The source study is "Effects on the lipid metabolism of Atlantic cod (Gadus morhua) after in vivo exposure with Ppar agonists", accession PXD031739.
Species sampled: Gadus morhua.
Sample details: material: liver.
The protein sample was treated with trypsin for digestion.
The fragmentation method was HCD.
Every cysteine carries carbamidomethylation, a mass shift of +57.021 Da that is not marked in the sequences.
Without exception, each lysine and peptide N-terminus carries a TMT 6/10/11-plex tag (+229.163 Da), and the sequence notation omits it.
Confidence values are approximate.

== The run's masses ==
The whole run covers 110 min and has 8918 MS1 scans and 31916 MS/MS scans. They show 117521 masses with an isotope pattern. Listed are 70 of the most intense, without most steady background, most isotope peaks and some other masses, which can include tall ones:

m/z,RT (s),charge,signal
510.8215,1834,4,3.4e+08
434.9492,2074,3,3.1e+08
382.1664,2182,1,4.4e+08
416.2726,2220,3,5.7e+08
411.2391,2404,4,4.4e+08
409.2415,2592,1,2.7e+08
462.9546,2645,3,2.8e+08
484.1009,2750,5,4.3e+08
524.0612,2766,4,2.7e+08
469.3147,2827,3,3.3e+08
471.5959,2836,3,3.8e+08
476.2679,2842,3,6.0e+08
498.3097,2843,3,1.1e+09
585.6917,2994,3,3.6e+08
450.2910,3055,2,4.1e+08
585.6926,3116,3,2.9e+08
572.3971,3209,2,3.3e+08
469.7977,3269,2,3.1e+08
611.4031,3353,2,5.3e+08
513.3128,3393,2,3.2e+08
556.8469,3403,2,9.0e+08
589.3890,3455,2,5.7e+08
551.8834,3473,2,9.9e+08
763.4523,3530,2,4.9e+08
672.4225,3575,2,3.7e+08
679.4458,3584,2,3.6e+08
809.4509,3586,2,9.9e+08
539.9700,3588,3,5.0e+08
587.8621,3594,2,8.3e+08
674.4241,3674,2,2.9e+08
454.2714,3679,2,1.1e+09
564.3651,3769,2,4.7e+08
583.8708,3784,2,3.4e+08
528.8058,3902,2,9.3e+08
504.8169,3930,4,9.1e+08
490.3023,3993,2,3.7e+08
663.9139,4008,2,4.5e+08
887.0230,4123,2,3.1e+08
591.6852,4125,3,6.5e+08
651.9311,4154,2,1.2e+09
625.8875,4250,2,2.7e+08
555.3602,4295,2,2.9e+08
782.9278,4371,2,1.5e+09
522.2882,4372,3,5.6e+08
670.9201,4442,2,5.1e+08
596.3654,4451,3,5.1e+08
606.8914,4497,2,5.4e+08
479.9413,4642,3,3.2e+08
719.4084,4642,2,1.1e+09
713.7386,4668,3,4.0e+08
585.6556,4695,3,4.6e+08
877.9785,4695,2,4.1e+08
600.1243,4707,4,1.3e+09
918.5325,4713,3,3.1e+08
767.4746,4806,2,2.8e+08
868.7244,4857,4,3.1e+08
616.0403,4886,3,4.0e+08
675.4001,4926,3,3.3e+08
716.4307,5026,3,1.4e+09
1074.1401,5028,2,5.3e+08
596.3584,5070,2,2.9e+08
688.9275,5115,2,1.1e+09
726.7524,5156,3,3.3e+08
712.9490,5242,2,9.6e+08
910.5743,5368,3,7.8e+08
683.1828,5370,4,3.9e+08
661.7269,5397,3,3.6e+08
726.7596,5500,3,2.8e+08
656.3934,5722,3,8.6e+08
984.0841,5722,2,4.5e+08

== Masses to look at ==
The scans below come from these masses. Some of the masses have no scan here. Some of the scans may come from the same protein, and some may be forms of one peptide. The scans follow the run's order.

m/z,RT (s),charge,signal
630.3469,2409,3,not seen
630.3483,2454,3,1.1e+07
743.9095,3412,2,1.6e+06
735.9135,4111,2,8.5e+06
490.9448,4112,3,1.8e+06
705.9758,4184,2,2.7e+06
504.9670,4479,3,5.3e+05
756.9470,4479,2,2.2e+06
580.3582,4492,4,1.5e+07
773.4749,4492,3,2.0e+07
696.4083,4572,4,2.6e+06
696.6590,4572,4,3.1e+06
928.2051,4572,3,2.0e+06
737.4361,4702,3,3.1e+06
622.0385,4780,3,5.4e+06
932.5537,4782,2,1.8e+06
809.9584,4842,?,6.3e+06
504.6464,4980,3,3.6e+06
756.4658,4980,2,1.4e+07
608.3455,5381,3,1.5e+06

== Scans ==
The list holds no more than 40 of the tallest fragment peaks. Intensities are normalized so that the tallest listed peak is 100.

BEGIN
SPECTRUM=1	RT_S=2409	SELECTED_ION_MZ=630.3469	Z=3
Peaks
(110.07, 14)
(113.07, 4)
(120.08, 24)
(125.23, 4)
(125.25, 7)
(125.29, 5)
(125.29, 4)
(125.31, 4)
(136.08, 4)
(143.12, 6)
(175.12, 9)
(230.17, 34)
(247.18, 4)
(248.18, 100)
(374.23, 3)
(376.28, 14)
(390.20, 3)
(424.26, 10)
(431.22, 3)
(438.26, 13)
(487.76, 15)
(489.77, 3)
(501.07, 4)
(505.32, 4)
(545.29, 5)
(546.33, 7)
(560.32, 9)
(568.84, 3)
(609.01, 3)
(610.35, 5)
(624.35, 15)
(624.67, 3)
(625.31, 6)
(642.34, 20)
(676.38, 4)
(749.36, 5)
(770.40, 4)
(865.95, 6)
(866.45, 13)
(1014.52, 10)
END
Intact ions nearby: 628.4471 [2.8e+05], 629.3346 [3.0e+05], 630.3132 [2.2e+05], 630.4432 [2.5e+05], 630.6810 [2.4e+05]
Possible sequences: {"CKQPFQPPLCR": "99%"}
Source protein: trypsin (A0A8C5B761)
Ions assigned: 120.08 immonium F; 175.12 y1; 230.17 cleaved tag; 374.23 b2^2; 390.20 b1; 438.26 b3^2; 545.29 y4; 560.32 b5^2; 624.35 b6^2; 624.67 parent-NH3^3; 625.31 y5-NH3; 642.34 y5; 770.40 y6; 1014.52 y8

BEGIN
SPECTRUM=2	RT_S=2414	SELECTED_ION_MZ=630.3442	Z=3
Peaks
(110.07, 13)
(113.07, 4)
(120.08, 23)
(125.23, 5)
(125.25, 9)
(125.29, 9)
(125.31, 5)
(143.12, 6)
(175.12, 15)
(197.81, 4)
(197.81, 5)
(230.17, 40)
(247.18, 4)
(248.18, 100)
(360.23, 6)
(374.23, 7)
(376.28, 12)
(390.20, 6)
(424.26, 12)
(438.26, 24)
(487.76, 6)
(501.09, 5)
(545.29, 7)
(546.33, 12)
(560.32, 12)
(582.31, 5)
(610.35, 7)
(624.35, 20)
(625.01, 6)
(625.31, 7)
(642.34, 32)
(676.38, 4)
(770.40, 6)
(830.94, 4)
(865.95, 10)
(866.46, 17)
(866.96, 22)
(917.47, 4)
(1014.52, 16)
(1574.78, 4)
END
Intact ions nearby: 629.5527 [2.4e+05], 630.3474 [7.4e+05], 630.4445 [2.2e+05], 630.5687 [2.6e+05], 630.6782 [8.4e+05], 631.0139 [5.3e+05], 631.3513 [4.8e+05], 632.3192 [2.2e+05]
The same precursor as scan 1 and at about the same time. Recurring here: scan 1's b3^2, b5^2, b6^2, y1, y4, y5, y6 and y8.
Possible sequences: {"CKQPFQPPLCR": "90%"}
Source protein: trypsin (A0A8C5B761)
Ions assigned: 120.08 immonium F; 175.12 y1; 230.17 cleaved tag; 374.23 b2^2; 390.20 b1; 438.26 b3^2; 545.29 y4; 560.32 b5^2; 624.35 b6^2; 625.31 y5-NH3; 642.34 y5; 770.40 y6; 917.47 y7; 1014.52 y8

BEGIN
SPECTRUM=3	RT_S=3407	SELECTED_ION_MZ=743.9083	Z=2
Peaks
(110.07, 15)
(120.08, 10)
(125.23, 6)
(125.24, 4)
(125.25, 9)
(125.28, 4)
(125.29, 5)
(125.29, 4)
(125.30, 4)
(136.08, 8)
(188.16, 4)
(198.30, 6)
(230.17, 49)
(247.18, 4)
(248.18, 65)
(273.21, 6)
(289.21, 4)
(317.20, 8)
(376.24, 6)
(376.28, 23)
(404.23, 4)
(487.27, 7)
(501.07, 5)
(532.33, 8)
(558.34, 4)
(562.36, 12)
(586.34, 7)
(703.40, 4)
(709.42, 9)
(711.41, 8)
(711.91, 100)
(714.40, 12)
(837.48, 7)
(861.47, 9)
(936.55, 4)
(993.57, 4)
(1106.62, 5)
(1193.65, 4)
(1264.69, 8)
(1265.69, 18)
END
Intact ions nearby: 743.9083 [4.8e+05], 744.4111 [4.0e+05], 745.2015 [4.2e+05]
Possible sequences: {"SSM(ox)VQFWK": "99%"}
Source protein: phosphoethanolamine N-methyltransferase (A0A8C5AUM0)
Ions assigned: 120.08 immonium F; 230.17 cleaved tag; 289.21 a1; 317.20 b1; 376.24 a2; 376.28 y1; 404.23 b2; 487.27 b3-CH4SO; 562.36 y2; 586.34 b4-CH4SO; 709.42 y3; 711.91 parent-CH4SO^2; 714.40 b5-CH4SO; 837.48 y4; 861.47 b6-CH4SO; 936.55 y5; 1106.62 y7-CH4SO

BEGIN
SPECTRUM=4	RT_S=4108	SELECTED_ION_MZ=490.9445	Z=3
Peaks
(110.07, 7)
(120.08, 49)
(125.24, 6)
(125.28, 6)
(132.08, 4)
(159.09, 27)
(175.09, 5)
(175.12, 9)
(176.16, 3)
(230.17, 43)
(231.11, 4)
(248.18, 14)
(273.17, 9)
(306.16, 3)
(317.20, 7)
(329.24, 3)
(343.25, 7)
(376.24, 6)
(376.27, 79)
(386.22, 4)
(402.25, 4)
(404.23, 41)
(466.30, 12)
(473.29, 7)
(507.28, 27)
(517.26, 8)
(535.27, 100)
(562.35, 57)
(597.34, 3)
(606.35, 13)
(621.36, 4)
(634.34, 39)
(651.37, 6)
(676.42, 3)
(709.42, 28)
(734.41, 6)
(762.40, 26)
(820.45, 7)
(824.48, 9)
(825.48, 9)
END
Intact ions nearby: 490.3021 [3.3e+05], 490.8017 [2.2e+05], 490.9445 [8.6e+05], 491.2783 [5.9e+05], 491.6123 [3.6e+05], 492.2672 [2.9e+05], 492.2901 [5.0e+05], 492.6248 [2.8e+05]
Compared with scan 3, this peptide measures about 15.99 Da lighter. Recurring here: scan 3's b1, b2, y1, y2 and y3.
Possible sequences: {"SSMVQFWK": "99%"}
Source protein: phosphoethanolamine N-methyltransferase (A0A8C5AUM0)
Ions assigned: 120.08 immonium F; 159.09 immonium W; 230.17 cleaved tag; 273.17 y2-NH3^2; 317.20 b1; 376.24 a2; 376.27 y1; 386.22 b2-H2O; 404.23 b2; 507.28 a3; 517.26 b3-H2O; 535.27 b3; 562.35 y2; 606.35 a4; 634.34 b4; 709.42 y3; 734.41 a5; 762.40 b5; 820.45 y4-NH3

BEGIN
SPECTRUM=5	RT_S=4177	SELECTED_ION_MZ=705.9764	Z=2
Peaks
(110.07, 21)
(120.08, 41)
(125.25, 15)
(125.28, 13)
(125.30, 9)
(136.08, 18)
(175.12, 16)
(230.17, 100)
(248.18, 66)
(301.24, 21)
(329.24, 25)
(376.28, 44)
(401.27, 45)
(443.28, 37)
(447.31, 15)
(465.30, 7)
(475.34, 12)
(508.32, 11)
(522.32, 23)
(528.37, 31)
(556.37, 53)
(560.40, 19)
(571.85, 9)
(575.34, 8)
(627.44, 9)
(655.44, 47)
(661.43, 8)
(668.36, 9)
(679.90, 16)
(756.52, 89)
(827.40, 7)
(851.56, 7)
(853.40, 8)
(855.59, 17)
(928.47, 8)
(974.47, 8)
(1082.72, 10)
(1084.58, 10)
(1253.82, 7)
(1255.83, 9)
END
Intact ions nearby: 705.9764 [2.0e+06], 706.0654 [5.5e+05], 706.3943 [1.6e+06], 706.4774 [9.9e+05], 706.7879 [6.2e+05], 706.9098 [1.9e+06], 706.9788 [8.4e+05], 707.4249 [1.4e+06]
Possible sequences: {"VNIVPVIAK": "70%", "VNIVPVLAK": "30%"}
Source protein: Septin-9-like (LOC115559081, A0A8C5BJP3)
Ions assigned under the best match: 230.17 cleaved tag; 301.24 a1; 329.24 b1; 376.28 y1; 443.28 b2; 447.31 y2; 528.37 a3; 556.37 b3; 560.40 y3; 627.44 a4; 655.44 b4; 756.52 y5; 851.56 b6; 855.59 y6; 1082.72 y8

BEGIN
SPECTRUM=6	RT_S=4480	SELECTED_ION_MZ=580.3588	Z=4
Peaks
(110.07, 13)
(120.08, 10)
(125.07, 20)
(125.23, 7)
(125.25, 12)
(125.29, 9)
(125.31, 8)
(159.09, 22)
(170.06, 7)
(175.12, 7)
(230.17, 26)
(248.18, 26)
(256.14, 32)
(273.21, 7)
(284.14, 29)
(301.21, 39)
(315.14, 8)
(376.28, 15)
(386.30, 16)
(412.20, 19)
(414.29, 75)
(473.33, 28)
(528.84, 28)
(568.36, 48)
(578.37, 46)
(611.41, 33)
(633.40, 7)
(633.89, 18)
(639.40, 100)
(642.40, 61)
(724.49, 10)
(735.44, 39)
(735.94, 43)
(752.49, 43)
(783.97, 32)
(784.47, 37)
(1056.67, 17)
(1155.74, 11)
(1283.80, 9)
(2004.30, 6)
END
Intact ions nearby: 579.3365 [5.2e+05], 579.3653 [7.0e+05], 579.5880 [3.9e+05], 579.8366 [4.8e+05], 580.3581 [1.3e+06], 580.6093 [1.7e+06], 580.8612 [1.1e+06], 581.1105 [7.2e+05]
Possible sequences: {"AIPGALPWQVSLQVRPK": "99%"}
Source protein: trypsin (A0A8C5B761)
Ions assigned: 159.09 immonium W; 230.17 cleaved tag; 256.14 internal PW-CO; 273.21 a1; 284.14 internal PW; 301.21 b1; 315.14 internal WQ; 376.28 y1; 386.30 a2; 412.20 internal PWQ; 414.29 b2; 473.33 y2; 528.84 y7^2; 568.36 b4; 578.37 y8^2; 611.41 a5; 633.40 y9-H2O^2; 633.89 y9-NH3^2; 639.40 b5; 642.40 y9^2; 724.49 a6; 735.44 y10^2; 735.94 y10^2 iso1; 752.49 b6; 783.97 y11^2; 784.47 y11^2 iso1; 1056.67 y7; 1155.74 y8; 1283.80 y9

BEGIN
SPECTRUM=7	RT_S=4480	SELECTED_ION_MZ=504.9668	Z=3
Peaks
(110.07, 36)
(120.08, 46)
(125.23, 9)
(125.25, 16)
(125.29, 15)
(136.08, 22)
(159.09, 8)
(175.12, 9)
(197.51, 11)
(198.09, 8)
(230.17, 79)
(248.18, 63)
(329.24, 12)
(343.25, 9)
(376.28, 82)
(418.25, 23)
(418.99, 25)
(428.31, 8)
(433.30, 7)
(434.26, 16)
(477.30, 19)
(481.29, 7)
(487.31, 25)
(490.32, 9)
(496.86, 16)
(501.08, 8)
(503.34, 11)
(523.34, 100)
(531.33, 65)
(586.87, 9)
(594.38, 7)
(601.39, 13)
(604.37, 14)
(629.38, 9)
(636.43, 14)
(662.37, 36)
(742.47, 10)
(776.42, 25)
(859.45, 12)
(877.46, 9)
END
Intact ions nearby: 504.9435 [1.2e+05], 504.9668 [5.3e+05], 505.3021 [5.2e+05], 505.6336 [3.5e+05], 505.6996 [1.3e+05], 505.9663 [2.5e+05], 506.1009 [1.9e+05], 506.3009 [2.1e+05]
Possible sequences: {"STLMNTLFK": "99%"}
Source protein: Septin-9-like (LOC115559081, A0A8C5BJP3)
Ions assigned: 120.08 immonium F; 230.17 cleaved tag; 376.28 y1; 418.25 b2; 503.34 a3; 523.34 y2; 531.33 b3; 636.43 y3; 662.37 b4; 776.42 b5; 859.45 b6-H2O; 877.46 b6

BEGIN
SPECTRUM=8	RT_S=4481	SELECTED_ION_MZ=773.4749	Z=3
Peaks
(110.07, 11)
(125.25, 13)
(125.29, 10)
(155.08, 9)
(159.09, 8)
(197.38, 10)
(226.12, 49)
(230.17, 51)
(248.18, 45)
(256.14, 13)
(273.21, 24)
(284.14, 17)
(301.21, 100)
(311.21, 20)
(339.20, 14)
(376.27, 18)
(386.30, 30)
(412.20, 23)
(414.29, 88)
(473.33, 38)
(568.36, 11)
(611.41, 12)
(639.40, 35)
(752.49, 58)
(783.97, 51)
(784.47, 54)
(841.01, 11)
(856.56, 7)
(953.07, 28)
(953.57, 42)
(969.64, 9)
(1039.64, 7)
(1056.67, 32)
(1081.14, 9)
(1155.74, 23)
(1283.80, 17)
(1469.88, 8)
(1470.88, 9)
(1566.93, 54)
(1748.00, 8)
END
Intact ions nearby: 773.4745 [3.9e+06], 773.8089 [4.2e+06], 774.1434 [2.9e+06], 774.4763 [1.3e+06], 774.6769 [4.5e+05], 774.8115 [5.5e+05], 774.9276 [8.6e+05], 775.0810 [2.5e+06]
The same neutral mass as scan 6, at another charge and at about the same time. Recurring here: scan 6's b5, b6, y1, y2, y7, y8, y9 and y11^2.
Possible sequences: {"AIPGALPWQVSLQVRPK": "99%"}
Source protein: trypsin (A0A8C5B761)
Ions assigned: 155.08 internal PG; 159.09 immonium W; 226.12 internal PGA; 230.17 cleaved tag; 256.14 internal PW-CO; 273.21 a1; 284.14 internal PW; 301.21 b1; 339.20 internal IPGA; 376.27 y1; 386.30 a2; 412.20 internal PWQ; 414.29 b2; 473.33 y2; 568.36 b4; 611.41 a5; 639.40 b5; 752.49 b6; 783.97 y11^2; 784.47 y11^2 iso1; 856.56 y5; 953.07 y15^2; 953.57 y15^2 iso1; 969.64 y6; 1039.64 y7-NH3; 1056.67 y7; 1155.74 y8; 1283.80 y9; 1469.88 y10; 1470.88 y10 iso1; 1566.93 y11

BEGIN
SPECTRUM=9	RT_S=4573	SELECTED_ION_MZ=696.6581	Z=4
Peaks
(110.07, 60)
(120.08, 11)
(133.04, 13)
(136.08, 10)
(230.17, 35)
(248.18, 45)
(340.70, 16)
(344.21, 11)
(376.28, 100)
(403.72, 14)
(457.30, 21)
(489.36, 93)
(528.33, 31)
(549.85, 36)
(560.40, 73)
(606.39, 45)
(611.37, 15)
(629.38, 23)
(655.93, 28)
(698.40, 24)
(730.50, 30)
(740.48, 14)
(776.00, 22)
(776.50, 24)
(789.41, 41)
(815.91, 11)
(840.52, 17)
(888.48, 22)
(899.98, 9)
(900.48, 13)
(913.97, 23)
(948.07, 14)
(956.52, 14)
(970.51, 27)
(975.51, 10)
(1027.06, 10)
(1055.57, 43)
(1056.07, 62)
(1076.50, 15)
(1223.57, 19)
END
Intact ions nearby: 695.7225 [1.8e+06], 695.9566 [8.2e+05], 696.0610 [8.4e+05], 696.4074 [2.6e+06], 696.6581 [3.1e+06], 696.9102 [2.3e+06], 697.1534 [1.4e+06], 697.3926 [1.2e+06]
Possible sequences: {"NLATCVSQEAGNRPVLLGLALK picked at isotope +1": "99%"}
Source protein: Proteasome (prosome, macropain) assembly chaperone 3 (PSMG3, A0A8C4Z1F7)
Ions assigned: 133.04 immonium C(cam); 230.17 cleaved tag; 344.21 b1; 376.28 y1; 457.30 b2; 489.36 y2; 528.33 b3; 560.40 y3; 611.37 b4-H2O; 629.38 b4; 730.50 y5; 740.48 y12^2; 776.00 y13^2; 776.50 y13^2 iso1; 789.41 b5; 815.91 b13^2; 840.52 y14^2; 888.48 b6; 913.97 b15^2; 948.07 y16^2; 970.51 b16^2; 975.51 b7; 1027.06 b17^2; 1055.57 b18^2; 1056.07 b18^2 iso1

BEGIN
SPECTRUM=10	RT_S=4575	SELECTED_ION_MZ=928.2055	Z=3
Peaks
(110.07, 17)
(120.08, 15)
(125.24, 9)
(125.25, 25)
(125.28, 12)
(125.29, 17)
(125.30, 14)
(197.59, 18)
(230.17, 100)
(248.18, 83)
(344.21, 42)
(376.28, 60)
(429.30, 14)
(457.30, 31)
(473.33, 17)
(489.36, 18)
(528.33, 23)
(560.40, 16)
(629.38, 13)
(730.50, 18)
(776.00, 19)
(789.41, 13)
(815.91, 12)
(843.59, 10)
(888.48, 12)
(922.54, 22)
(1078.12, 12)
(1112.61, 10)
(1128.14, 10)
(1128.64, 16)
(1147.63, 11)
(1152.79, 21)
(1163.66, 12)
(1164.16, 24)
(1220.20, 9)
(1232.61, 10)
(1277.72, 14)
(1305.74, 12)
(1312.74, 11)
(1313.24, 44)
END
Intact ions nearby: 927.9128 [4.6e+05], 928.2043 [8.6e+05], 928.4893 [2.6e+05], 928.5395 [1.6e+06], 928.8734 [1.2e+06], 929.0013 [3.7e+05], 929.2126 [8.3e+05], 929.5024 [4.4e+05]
Possible sequences: {"NLATCVSQEAGNRPVLLGLALK": "99%"}
Source protein: Proteasome (prosome, macropain) assembly chaperone 3 (PSMG3, A0A8C4Z1F7)
Ions assigned: 230.17 cleaved tag; 344.21 b1; 376.28 y1; 429.30 a2; 457.30 b2; 489.36 y2; 528.33 b3; 560.40 y3; 629.38 b4; 730.50 y5; 776.00 y13^2; 789.41 b5; 815.91 b13^2; 843.59 y6; 888.48 b6; 922.54 parent-NH3^3; 1128.14 y19^2; 1128.64 y19^2 iso1; 1147.63 b20^2; 1152.79 y9; 1163.66 y20^2; 1164.16 y20^2 iso1; 1220.20 y21^2; 1232.61 b9

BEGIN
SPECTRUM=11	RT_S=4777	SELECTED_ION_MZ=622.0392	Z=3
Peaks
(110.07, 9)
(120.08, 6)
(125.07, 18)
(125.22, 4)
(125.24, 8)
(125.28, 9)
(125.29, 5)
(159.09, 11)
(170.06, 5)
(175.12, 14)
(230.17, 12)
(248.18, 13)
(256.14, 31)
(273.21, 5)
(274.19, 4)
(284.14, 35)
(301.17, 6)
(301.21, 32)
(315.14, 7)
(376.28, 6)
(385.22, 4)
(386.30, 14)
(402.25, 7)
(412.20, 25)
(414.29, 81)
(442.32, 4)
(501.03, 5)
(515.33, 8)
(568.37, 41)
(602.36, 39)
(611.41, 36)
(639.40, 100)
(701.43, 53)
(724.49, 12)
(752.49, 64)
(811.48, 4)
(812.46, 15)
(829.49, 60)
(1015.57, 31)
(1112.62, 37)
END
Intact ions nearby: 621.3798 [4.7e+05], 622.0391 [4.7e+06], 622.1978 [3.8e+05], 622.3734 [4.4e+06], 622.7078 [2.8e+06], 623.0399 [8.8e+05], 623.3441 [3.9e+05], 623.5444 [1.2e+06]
Against scan 8, this peptide measures about 454.31 Da lighter. Shared peaks include that scan's b1, b2, b4, b5 and b6. Shifted by that mass: scan 8's y5 to 402.25 (y3 here), y6 to 515.33 (y4 here), y7 to 602.36 (y5 here), y8 to 701.43 (y6 here), y9 to 829.49 (y7 here).
Possible sequences: {"AIPGALPWQVSLQVR": "99%"}
Source protein: trypsin (A0A8C5B761)
Ions assigned: 159.09 immonium W; 175.12 y1; 230.17 cleaved tag; 256.14 internal PW-CO; 273.21 a1; 274.19 y2; 284.14 internal PW; 301.21 b1; 315.14 internal WQ; 385.22 y3-NH3; 386.30 a2; 402.25 y3; 412.20 internal PWQ; 414.29 b2; 515.33 y4; 568.37 b4; 602.36 y5; 611.41 a5; 639.40 b5; 701.43 y6; 724.49 a6; 752.49 b6; 811.48 y7-H2O; 812.46 y7-NH3; 829.49 y7; 1015.57 y8; 1112.62 y9

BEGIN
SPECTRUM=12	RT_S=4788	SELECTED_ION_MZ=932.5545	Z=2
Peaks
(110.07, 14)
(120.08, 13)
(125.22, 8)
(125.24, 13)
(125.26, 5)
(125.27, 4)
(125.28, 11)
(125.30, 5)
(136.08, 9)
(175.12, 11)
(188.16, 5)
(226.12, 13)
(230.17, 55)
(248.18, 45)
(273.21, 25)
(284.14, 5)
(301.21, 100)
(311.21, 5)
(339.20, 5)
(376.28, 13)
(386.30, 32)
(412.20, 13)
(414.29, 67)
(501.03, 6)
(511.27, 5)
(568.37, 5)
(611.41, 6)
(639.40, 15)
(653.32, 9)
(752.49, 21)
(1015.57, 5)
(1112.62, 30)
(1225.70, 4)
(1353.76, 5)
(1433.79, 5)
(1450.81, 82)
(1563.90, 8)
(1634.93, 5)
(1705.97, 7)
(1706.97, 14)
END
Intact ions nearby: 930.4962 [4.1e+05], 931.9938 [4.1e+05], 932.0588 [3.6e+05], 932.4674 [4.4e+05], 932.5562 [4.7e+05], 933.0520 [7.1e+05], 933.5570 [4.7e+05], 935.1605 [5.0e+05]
Same neutral mass as scan 11, in a different charge state and at about the same time. Shared peaks include scan 11's b1, b2, b4, b5, b6, y1, y8 and y9.
Possible sequences: {"AIPGALPWQVSLQVR": "99%"}
Source protein: trypsin (A0A8C5B761)
Ions assigned: 175.12 y1; 226.12 internal PGA; 230.17 cleaved tag; 273.21 a1; 284.14 internal PW; 301.21 b1; 339.20 internal IPGA; 386.30 a2; 412.20 internal PWQ; 414.29 b2; 511.27 internal PWQV; 568.37 b4; 611.41 a5; 639.40 b5; 752.49 b6; 1015.57 y8; 1112.62 y9; 1225.70 y10; 1353.76 y12; 1433.79 y13-NH3; 1450.81 y13; 1563.90 y14

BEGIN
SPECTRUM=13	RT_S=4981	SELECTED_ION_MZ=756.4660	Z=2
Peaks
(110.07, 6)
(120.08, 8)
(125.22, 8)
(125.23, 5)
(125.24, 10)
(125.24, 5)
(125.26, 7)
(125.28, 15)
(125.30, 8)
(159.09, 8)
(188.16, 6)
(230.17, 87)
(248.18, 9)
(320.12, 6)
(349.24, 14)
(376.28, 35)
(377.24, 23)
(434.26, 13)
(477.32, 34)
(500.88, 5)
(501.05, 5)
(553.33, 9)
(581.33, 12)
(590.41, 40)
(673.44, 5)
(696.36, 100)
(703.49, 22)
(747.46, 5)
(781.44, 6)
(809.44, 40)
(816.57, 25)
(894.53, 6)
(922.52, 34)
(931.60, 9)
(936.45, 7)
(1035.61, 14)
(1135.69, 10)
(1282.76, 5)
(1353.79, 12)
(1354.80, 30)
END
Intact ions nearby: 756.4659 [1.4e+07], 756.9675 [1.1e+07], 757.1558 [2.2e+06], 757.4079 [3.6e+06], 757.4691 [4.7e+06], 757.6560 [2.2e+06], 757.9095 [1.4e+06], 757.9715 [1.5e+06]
Possible sequences: {"FGFDIILTK": "99%"}
Source protein: phosphoethanolamine N-methyltransferase (A0A8C5AUM0)
Ions assigned: 120.08 immonium F; 230.17 cleaved tag; 320.12 internal GFD; 349.24 a1; 376.28 y1; 377.24 b1; 434.26 b2; 477.32 y2; 553.33 a3; 581.33 b3; 590.41 y3; 696.36 b4; 703.49 y4; 747.46 parent-H2O^2; 781.44 a5; 809.44 b5; 816.57 y5; 894.53 a6; 922.52 b6; 931.60 y6; 1035.61 b7; 1135.69 y8

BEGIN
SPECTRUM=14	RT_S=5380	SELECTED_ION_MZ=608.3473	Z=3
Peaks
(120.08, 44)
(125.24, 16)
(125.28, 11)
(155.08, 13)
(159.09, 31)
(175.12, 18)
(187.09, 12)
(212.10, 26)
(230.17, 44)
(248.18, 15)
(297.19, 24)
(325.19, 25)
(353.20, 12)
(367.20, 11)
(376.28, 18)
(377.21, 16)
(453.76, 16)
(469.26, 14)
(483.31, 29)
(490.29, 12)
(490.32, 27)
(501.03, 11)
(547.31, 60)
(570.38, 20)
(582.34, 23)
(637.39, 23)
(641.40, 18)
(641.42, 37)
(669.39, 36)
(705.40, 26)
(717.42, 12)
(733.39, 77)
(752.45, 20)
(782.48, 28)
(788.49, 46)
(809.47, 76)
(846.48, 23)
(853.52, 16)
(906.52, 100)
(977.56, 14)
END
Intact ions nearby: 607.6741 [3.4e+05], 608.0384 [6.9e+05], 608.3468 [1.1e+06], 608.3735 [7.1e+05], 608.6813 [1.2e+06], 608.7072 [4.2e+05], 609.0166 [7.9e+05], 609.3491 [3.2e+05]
Possible sequences: {"M(ox)LGWLAPGGLLFFR": "99%"}
Source protein: phosphoethanolamine N-methyltransferase (A0A8C5AUM0)
Ions assigned: 120.08 immonium F; 155.08 internal PG; 159.09 immonium W; 175.12 y1; 212.10 internal PGG; 230.17 cleaved tag; 325.19 internal PGGL; 377.21 b1; 453.76 y8^2; 469.26 y3; 483.31 b3-CH4SO; 490.29 b2; 547.31 b3; 582.34 y4; 669.39 b4-CH4SO; 705.40 a4; 733.39 b4; 752.45 y6; 782.48 b5-CH4SO; 809.47 y7; 846.48 b5; 853.52 b6-CH4SO; 906.52 y8; 977.56 y9
Probably co-isolated: LNLAFVANLFNK/3 at m/z 608.04, with 376.28 y1; 490.32 y2; 570.38 b3; 637.39 y3; 641.42 b4; 788.49 b5

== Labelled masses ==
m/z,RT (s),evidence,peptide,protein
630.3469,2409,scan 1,CKQPFQPPLCR,trypsin (A0A8C5B761)
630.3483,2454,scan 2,CKQPFQPPLCR,trypsin (A0A8C5B761)
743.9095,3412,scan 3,SSM(ox)VQFWK,phosphoethanolamine N-methyltransferase (A0A8C5AUM0)
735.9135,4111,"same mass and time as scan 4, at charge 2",SSMVQFWK,phosphoethanolamine N-methyltransferase (A0A8C5AUM0)
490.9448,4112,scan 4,SSMVQFWK,phosphoethanolamine N-methyltransferase (A0A8C5AUM0)
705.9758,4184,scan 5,VNIVPVIAK (I or L uncertain),Septin-9-like (A0A8C5BJP3)
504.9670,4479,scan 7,STLMNTLFK,Septin-9-like (A0A8C5BJP3)
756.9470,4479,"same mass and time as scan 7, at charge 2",STLMNTLFK,Septin-9-like (A0A8C5BJP3)
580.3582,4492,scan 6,AIPGALPWQVSLQVRPK,trypsin (A0A8C5B761)
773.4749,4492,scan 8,AIPGALPWQVSLQVRPK,trypsin (A0A8C5B761)
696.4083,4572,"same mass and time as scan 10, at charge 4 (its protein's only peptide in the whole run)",NLATCVSQEAGNRPVLLGLALK,PSMG3 (rests on one peptide)
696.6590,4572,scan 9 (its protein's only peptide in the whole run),NLATCVSQEAGNRPVLLGLALK picked at isotope +1,PSMG3 (rests on one peptide)
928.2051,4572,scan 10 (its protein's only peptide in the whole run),NLATCVSQEAGNRPVLLGLALK,PSMG3 (rests on one peptide)
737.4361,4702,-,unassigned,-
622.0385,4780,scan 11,AIPGALPWQVSLQVR,trypsin (A0A8C5B761)
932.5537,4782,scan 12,AIPGALPWQVSLQVR,trypsin (A0A8C5B761)
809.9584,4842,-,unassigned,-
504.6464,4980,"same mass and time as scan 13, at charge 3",FGFDIILTK,phosphoethanolamine N-methyltransferase (A0A8C5AUM0)
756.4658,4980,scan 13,FGFDIILTK,phosphoethanolamine N-methyltransferase (A0A8C5AUM0)
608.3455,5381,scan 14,M(ox)LGWLAPGGLLFFR,phosphoethanolamine N-methyltransferase (A0A8C5AUM0)

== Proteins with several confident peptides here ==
- Scans 1, 2, 6, 8, 11 and 12: 3 peptides of trypsin (A0A8C5B761). These scans cover residues 143-153 and 376-392 of its 613 residues.
- Scans 3, 4, 13 and 14: 3 peptides of phosphoethanolamine N-methyltransferase (A0A8C5AUM0). These scans cover residues 39-46, 171-184 and 227-235 of its 525 residues.
- Scans 5 and 7: 2 peptides of Septin-9-like (LOC115559081, A0A8C5BJP3). These scans cover residues 367-375 and 492-500 of its 642 residues.